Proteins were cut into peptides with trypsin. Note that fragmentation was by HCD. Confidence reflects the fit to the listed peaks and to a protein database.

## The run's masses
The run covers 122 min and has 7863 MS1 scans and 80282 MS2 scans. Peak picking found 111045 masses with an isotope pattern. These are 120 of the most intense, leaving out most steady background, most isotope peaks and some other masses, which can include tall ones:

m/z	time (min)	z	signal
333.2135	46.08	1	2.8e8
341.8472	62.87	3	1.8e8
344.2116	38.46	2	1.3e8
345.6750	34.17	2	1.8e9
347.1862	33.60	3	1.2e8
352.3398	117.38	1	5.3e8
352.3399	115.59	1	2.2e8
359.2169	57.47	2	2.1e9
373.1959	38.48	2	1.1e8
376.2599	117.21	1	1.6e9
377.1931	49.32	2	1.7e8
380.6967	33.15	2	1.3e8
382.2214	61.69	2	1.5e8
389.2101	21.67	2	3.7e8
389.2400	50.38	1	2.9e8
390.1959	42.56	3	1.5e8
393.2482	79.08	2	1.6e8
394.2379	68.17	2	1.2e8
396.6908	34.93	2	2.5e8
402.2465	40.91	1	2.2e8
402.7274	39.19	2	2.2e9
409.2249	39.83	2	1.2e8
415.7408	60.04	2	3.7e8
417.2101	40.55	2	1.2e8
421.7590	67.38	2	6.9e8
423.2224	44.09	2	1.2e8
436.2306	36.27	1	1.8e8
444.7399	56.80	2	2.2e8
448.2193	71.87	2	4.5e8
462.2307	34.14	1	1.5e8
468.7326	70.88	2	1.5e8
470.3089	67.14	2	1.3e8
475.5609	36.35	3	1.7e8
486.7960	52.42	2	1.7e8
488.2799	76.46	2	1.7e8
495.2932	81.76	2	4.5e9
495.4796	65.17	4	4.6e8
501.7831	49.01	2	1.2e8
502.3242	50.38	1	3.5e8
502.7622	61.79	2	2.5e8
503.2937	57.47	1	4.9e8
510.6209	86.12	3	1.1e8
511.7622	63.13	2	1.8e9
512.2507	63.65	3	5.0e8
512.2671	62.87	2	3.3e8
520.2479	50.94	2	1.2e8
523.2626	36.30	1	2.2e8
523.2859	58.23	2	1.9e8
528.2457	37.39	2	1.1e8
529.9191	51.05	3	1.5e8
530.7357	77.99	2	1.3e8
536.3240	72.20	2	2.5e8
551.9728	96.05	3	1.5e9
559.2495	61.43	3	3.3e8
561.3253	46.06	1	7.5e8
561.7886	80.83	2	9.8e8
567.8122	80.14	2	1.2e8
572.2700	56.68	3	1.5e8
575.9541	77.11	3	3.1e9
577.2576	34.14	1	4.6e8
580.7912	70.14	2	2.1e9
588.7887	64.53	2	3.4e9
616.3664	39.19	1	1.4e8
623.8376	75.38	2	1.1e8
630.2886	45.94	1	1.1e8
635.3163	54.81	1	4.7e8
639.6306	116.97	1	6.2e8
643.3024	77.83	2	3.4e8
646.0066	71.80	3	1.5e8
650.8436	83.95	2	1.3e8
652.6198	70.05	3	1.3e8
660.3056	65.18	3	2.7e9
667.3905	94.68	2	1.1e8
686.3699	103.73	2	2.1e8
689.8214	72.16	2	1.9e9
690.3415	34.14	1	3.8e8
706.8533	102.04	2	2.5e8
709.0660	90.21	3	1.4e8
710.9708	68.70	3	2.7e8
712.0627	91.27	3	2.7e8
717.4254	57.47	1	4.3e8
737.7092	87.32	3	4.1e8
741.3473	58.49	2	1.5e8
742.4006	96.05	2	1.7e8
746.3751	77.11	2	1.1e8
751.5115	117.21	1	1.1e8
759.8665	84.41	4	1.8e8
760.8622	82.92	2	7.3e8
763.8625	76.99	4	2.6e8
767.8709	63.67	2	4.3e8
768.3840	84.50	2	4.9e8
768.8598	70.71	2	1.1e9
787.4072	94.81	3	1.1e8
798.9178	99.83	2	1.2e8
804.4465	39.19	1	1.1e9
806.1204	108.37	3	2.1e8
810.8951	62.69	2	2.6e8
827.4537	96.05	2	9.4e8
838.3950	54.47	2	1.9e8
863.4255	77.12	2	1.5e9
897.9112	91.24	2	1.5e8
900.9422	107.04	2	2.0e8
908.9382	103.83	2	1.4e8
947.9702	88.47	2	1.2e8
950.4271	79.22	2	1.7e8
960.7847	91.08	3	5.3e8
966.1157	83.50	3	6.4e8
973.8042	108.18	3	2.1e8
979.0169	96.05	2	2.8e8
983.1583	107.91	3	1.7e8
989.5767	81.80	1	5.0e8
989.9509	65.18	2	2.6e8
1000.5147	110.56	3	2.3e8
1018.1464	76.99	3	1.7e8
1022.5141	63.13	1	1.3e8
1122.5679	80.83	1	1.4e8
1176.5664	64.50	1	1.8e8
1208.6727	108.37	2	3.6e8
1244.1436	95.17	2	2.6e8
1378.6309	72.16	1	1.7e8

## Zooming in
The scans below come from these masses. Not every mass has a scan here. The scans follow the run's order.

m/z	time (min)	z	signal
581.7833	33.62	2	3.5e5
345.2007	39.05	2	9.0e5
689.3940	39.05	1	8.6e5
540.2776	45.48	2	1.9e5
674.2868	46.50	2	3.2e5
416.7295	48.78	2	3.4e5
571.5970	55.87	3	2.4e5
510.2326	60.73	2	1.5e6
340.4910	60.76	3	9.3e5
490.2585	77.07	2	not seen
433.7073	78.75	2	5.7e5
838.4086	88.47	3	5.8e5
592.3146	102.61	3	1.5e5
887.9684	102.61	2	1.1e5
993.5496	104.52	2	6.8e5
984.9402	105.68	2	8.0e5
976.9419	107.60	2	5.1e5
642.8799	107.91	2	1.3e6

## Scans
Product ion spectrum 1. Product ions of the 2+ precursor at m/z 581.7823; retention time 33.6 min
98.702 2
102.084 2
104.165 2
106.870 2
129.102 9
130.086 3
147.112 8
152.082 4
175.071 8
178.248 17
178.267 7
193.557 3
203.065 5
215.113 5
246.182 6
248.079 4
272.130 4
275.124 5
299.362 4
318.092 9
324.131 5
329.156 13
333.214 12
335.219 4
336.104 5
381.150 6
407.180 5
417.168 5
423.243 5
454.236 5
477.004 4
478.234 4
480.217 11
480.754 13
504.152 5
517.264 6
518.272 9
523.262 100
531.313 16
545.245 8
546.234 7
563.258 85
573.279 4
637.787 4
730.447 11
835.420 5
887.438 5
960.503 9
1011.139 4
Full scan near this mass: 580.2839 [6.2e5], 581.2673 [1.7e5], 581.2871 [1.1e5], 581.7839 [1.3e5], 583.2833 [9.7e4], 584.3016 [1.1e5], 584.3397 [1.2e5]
Peptide: DSN(deam)DAKPSTVK [confident, 99%]
Fragment annotation:
y1-H2O+	129.102
y1-NH3+	130.086
y1+	147.112
a2+	175.071
b2+	203.065
y2+	246.182
b3+	318.092
y8++	423.243
y9++	480.754
b5+	504.152
y5+	531.313
precursor-NH3++	573.279
y7+	730.447
y9+	960.503

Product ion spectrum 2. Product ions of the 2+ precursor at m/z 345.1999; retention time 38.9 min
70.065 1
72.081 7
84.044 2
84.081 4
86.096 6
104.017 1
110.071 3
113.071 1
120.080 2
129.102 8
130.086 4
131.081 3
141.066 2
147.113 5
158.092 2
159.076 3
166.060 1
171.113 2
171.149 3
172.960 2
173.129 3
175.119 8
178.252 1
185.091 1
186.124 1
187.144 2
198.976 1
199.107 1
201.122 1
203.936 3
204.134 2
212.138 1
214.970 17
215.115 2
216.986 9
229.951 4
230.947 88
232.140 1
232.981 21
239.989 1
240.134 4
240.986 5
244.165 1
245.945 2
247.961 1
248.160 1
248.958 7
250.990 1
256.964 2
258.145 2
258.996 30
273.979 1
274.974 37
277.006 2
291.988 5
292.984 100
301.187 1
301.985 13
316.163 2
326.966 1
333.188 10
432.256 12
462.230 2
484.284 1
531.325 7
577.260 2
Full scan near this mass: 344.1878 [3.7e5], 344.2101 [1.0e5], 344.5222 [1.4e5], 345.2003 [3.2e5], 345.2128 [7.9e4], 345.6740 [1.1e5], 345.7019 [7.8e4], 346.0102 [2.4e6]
Peptide: GTVVTGR [fairly confident, 85%]
Fragment annotation:
imm(V)	72.081
a2+	131.081
b2-H2O+	141.066
y1-NH3+	158.092
b2+	159.076
y1+	175.119
y2-NH3+	215.115
y2+	232.140
b3-H2O+	240.134
b3+	258.145
y3-NH3+	316.163
y3+	333.188
y4+	432.256
y5+	531.325

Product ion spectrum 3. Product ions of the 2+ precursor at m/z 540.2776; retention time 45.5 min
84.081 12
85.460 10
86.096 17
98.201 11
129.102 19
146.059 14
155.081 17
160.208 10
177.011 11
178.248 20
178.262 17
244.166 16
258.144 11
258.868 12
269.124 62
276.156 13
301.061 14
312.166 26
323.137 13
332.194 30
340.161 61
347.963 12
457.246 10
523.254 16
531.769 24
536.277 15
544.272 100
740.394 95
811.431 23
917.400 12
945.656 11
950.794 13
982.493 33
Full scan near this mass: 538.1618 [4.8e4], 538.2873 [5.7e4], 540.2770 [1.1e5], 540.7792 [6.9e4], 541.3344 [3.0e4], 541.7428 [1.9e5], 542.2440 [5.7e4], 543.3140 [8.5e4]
Peptide: PGNAPVPDGQK [confident, 99%]
Fragment annotation:
imm(K-NH3)	84.081
y1-H2O+	129.102
b2+	155.081
y2-NH3+	258.144
b3+	269.124
a4+	312.166
b4-NH3+	323.137
y3+	332.194
b4+	340.161
precursor-NH3++	531.769
b6+	536.277
y5+	544.272
y7+	740.394
y8+	811.431
y10+	982.493

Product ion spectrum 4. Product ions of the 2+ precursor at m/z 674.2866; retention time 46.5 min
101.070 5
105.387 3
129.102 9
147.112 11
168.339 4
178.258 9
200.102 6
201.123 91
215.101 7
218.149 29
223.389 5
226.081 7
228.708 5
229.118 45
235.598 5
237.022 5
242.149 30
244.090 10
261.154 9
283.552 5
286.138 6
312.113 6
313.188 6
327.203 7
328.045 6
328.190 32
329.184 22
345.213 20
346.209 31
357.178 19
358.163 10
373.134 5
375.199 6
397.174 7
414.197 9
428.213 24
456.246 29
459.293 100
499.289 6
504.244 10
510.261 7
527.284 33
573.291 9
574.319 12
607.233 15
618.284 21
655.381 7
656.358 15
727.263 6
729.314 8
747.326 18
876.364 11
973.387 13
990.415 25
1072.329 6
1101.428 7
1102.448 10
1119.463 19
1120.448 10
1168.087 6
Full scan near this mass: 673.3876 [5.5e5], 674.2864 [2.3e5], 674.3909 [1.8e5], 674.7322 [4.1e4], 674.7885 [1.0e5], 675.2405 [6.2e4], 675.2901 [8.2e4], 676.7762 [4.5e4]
Peptide: DLENEENENNK [confident, 99%]
Fragment annotation:
y1-H2O+	129.102
y1+	147.112
a2+	201.123
b2+	229.118
y2+	261.154
internal LEN	357.178
b3+	358.163
internal ENE	373.134
y3+	375.199
y4+	504.244
y5+	618.284
y6-H2O+	729.314
y6+	747.326
y7+	876.364
b8+	973.387
y8+	990.415
y9-H2O+	1101.428
y9-NH3+	1102.448
y9+	1119.463

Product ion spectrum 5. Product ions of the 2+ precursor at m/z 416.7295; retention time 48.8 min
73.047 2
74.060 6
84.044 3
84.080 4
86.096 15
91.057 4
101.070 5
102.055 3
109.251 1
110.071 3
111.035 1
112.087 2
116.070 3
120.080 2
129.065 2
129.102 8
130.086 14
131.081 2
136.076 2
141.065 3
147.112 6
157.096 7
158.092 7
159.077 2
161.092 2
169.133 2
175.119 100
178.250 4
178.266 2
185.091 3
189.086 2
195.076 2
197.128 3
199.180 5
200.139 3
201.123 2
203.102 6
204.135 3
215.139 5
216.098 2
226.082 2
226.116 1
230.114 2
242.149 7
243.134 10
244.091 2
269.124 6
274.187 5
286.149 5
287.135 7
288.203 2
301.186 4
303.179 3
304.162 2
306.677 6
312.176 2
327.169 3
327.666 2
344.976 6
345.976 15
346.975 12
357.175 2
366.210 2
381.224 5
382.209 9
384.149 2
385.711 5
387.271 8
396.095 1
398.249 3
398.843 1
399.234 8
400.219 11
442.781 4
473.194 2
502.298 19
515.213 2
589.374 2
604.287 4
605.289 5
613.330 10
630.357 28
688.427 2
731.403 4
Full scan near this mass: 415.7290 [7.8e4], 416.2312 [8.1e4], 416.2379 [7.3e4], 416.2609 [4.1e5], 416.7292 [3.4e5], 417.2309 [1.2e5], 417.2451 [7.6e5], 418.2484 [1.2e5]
Peptide: TTQDIVR [confident, 99%]
Fragment annotation:
a1+	74.060
imm(Q-NH3)	84.044
imm(L/I)	86.096
imm(Q)	101.070
imm(R-NH3)	112.087
y1-NH3+	158.092
y1+	175.119
b2-H2O+	185.091
b2+	203.102
internal QD-CO	216.098
internal TQ	230.114
internal QD	244.091
y2+	274.187
y5-H2O++	306.677
internal QDI	357.175
y3+	387.271
y4+	502.298
y5-NH3+	613.330
y5+	630.357
y6+	731.403

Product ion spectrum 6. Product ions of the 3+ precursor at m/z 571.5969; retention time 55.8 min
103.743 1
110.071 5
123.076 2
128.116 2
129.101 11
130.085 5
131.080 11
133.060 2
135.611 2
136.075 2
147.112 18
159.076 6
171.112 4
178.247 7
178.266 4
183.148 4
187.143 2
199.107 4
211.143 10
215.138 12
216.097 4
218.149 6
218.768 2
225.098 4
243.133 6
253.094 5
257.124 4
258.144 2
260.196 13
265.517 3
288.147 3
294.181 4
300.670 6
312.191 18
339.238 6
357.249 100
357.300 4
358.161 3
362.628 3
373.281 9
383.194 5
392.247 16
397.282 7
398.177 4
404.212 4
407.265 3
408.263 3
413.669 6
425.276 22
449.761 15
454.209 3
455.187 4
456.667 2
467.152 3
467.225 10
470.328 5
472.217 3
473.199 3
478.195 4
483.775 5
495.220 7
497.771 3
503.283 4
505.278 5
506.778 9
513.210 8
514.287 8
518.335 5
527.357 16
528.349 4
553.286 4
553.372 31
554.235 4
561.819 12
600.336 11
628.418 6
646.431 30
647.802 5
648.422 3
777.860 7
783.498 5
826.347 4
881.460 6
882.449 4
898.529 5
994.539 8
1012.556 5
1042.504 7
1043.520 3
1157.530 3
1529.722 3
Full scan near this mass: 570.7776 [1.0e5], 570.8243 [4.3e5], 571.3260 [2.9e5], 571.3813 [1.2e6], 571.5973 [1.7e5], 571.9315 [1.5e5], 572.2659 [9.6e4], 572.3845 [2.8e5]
Peptide: SAPYHDPTDEPVADAK [fairly confident, 90%]
Fragment annotation:
imm(H)	110.071
y1-H2O+	129.101
y1-NH3+	130.085
a2+	131.080
imm(Y)	136.075
y1+	147.112
b2+	159.076
y2+	218.149
y6++	300.670
y4+	404.212
y5+	503.283
y6+	600.336
y12++	647.802
y14++	777.860
y10+	1042.504
y11+	1157.530

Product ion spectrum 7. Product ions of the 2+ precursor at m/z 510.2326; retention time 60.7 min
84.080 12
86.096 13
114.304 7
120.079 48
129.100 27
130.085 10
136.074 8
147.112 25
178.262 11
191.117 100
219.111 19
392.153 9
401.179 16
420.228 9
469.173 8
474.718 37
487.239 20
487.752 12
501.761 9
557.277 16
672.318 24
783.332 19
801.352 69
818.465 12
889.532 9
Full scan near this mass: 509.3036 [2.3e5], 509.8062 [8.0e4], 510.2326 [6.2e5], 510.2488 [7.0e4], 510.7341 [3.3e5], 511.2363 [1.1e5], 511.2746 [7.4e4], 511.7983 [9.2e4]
Peptide: AFEDHSWK [confident, 99%]
Fragment annotation:
imm(K-NH3)	84.080
imm(F)	120.079
y1-H2O+	129.100
y1-NH3+	130.085
y1+	147.112
a2+	191.117
b2+	219.111
y6++	401.179
y3+	420.228
y7++	474.718
y4+	557.277
y5+	672.318
y6-H2O+	783.332
y6+	801.352

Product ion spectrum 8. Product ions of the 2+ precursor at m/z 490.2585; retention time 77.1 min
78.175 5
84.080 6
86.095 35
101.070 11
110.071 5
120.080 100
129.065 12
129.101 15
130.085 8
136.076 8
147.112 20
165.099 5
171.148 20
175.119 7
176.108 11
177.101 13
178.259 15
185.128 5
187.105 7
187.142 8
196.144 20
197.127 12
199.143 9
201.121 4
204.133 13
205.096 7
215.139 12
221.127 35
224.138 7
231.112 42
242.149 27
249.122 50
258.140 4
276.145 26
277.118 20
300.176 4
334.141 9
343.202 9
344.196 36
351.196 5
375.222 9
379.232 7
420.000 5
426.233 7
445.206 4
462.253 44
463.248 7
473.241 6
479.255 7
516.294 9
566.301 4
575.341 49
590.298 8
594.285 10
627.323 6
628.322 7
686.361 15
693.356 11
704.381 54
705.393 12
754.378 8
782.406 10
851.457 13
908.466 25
Peptide: AGFEISVEK [confident, 99%]
Fragment annotation:
imm(K-NH3)	84.080
imm(L/I)	86.095
a2+	101.070
imm(F)	120.080
b2+	129.065
y1-H2O+	129.101
y1-NH3+	130.085
y1+	147.112
internal GF-CO	177.101
internal SV	187.105
internal IS	201.121
internal GF	205.096
internal FE-CO	249.122
y2-H2O+	258.140
internal FE	277.118
internal GFE	334.141
y3+	375.222
y7++	426.233
y4+	462.253
y5+	575.341
y6-H2O+	686.361
y6+	704.381
y7+	851.457
y8+	908.466

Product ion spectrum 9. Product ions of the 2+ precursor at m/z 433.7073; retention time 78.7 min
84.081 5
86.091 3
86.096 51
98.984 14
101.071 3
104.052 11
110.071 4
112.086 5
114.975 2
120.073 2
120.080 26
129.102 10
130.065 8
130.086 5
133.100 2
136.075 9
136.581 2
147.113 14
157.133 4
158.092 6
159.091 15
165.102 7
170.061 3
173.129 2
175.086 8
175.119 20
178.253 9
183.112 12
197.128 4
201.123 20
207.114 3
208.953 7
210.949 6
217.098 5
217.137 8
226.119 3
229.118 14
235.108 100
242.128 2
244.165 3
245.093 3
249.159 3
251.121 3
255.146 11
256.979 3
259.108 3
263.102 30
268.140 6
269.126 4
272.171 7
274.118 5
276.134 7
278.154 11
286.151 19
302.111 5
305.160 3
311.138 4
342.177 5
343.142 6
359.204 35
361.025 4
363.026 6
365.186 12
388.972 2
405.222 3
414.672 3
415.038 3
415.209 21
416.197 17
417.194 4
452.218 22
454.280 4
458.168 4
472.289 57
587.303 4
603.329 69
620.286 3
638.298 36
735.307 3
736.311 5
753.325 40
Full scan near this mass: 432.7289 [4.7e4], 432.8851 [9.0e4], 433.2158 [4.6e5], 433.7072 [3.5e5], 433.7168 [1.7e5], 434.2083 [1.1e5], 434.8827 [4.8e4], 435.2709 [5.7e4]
Peptide: LDWSSMK [confident, 99%]
Fragment annotation:
imm(K-NH3)	84.081
imm(L/I)	86.096
imm(M)	104.052
y1-H2O+	129.102
y1-NH3+	130.086
y1+	147.113
imm(W)	159.091
a2+	201.123
b2+	229.118
y2+	278.154
y5-NH3++	311.138
y3+	365.186
y4+	452.218
y5-H2O+	620.286
y5+	638.298
y6+	753.325

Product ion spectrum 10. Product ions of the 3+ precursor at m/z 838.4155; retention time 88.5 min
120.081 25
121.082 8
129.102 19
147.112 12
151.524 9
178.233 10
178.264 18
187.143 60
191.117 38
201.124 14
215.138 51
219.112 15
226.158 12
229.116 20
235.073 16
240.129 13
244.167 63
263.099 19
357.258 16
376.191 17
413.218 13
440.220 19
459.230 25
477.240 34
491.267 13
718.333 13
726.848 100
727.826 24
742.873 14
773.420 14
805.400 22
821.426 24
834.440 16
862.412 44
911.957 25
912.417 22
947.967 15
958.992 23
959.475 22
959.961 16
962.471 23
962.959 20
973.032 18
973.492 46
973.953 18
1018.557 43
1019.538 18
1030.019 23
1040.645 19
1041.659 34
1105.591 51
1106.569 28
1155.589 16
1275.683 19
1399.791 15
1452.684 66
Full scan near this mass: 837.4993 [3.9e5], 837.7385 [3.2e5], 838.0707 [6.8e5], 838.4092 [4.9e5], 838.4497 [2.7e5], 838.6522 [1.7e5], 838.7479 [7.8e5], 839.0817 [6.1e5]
Peptide: TLFDITVN(deam)GVPEAGNYHASIHEK [leaning, 80%]
Fragment annotation:
imm(F)	120.081
y1-H2O+	129.102
y1+	147.112
a2+	187.143
b2+	215.138
y3+	413.218
b4-H2O+	459.230
b4+	477.240
y13-NH3++	718.333
y13++	726.848
y7+	821.426
y16++	862.412
y17++	911.957
b9+	962.471
y13+	1452.684

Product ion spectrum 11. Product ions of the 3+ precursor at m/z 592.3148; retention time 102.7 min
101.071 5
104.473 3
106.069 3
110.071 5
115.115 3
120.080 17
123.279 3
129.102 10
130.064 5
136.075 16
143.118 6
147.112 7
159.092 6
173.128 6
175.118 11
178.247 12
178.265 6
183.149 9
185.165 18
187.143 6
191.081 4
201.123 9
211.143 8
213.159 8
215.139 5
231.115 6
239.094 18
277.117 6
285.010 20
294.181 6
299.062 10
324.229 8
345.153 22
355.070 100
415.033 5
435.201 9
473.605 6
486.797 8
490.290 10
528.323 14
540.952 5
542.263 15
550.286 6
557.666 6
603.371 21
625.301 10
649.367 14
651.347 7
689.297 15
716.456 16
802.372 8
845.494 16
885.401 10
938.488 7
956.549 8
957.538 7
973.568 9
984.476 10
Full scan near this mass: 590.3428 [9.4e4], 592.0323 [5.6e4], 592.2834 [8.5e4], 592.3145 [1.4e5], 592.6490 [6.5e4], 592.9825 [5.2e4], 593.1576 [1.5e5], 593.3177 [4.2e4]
Peptide: KSYYM(ox)LQEILETIK [confident, 99%]
Fragment annotation:
imm(Q)	101.071
y1-H2O+	129.102
imm(Y)	136.075
y1+	147.112
b5++	345.153
y4+	490.290
b4+	542.263
y5+	603.371
b5-CH4SO+	625.301
b5+	689.297
y6+	716.456
b6+	802.372
y7+	845.494
y8-NH3+	956.549
y8+	973.568

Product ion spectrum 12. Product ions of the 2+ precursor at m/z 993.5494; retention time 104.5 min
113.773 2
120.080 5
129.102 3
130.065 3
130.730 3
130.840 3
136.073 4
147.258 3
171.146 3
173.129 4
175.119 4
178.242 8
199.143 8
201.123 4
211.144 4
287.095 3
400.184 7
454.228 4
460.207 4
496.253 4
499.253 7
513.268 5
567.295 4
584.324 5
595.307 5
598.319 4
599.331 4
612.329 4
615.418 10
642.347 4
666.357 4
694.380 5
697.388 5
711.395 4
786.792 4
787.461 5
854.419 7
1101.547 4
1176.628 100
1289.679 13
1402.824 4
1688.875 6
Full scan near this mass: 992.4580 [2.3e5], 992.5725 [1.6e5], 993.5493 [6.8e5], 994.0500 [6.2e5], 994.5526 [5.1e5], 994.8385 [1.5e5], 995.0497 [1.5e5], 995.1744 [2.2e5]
Peptide: VVVNGDLIPYEGDLIITR [fairly confident, 90%]
Fragment annotation:
imm(Y)	136.073
a2+	171.146
y1+	175.119
b2+	199.143
internal IP	211.144
internal NGDL	400.184
y5+	615.418
b7+	697.388
y7+	787.461
y10+	1176.628
y15+	1688.875

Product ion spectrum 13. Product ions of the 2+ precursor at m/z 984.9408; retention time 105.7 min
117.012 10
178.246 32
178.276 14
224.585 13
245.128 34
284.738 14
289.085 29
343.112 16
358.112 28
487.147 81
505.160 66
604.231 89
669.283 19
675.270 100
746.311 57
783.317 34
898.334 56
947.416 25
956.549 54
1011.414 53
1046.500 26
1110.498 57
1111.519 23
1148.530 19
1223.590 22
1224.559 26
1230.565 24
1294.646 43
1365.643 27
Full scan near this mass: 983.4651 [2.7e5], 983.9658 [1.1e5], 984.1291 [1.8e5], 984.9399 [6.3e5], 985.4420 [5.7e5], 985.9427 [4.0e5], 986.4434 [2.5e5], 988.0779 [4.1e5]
Peptide: [+42.0106]-MDSEVAALVIDNGSGM[+15.9949]C[+71.0371]K [fairly confident, 90%]
Fragment annotation:
b2+	289.085
b3-H2O+	358.112
b4-H2O+	487.147
b4+	505.160
b5+	604.231
b6+	675.270
b7+	746.311
y7+	783.317
y8+	898.334
y9+	1011.414
y10-CH4SO+	1046.500
y10+	1110.498
y11+	1223.590
y13+	1365.643

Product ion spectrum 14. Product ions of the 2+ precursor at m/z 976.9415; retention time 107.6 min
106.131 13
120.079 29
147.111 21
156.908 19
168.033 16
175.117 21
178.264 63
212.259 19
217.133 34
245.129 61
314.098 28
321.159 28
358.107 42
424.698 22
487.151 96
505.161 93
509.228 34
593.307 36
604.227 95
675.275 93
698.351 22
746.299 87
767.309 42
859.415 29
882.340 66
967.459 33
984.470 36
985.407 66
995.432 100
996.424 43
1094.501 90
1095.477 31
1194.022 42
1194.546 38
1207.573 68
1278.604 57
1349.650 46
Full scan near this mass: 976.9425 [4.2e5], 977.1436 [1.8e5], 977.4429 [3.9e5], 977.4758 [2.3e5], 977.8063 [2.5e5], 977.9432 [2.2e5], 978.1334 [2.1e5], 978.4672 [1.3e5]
Against scan 13, this peptide measures about 16.00 Da lighter. Shared peaks include that scan's b4+, b5+, b6+ and b7+. Moved by the same mass: scan 13's y7+ to 767.309, y8+ to 882.340, y9+ to 995.432, y10+ to 1094.501, y11+ to 1207.573.
Peptide: [+42.0106]-MDSEVAALVIDNGSGMC[+71.0371]K [fairly confident, 90%]
Fragment annotation:
y1+	147.111
y2+	321.159
b3-H2O+	358.107
b4-H2O+	487.151
b4+	505.161
y4+	509.228
b5+	604.227
b6+	675.275
b7+	746.299
y7+	767.309
y8+	882.340
y9+	995.432
y10+	1094.501
y11+	1207.573
y12+	1278.604
y13+	1349.650

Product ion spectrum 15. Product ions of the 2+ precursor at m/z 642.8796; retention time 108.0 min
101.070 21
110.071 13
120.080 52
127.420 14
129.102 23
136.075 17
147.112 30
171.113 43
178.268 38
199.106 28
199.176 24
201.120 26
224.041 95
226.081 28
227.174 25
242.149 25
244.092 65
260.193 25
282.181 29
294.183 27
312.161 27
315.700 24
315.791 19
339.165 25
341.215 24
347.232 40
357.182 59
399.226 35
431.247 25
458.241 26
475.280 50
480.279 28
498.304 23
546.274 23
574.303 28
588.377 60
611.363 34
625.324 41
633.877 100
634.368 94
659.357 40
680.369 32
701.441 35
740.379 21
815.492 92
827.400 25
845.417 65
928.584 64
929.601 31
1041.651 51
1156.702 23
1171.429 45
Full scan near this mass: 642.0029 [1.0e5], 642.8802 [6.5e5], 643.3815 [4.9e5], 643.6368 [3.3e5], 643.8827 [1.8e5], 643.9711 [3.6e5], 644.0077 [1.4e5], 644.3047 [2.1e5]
Peptide: QDILNLIQSLK [confident, 99%]
Fragment annotation:
a1+	101.070
y1-H2O+	129.102
y1+	147.112
b2-H2O+	226.081
internal IL	227.174
internal IQ	242.149
b2+	244.092
y2+	260.193
b3-H2O+	339.165
internal ILN	341.215
y3+	347.232
b3+	357.182
y4+	475.280
y5+	588.377
precursor-H2O++	633.877
precursor-NH3++	634.368
b6-NH3+	680.369
y7+	815.492
y8+	928.584
y9+	1041.651
y10+	1156.702

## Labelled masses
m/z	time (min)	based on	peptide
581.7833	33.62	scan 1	DSN(deam)DAKPSTVK
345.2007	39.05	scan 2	GTVVTGR
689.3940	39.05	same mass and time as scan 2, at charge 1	GTVVTGR
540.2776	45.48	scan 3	PGNAPVPDGQK
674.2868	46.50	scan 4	DLENEENENNK
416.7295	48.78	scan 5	TTQDIVR
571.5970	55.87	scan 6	SAPYHDPTDEPVADAK
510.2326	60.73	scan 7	AFEDHSWK
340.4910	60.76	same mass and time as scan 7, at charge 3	AFEDHSWK
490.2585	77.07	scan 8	AGFEISVEK
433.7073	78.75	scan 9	LDWSSMK
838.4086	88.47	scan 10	TLFDITVN(deam)GVPEAGNYHASIHEK (uncertain)
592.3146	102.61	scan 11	KSYYM(ox)LQEILETIK
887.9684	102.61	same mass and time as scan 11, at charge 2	KSYYM(ox)LQEILETIK
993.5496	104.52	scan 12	VVVNGDLIPYEGDLIITR
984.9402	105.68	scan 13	[+42.0106]-MDSEVAALVIDNGSGM[+15.9949]C[+71.0371]K
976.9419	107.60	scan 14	[+42.0106]-MDSEVAALVIDNGSGMC[+71.0371]K
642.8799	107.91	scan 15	QDILNLIQSLK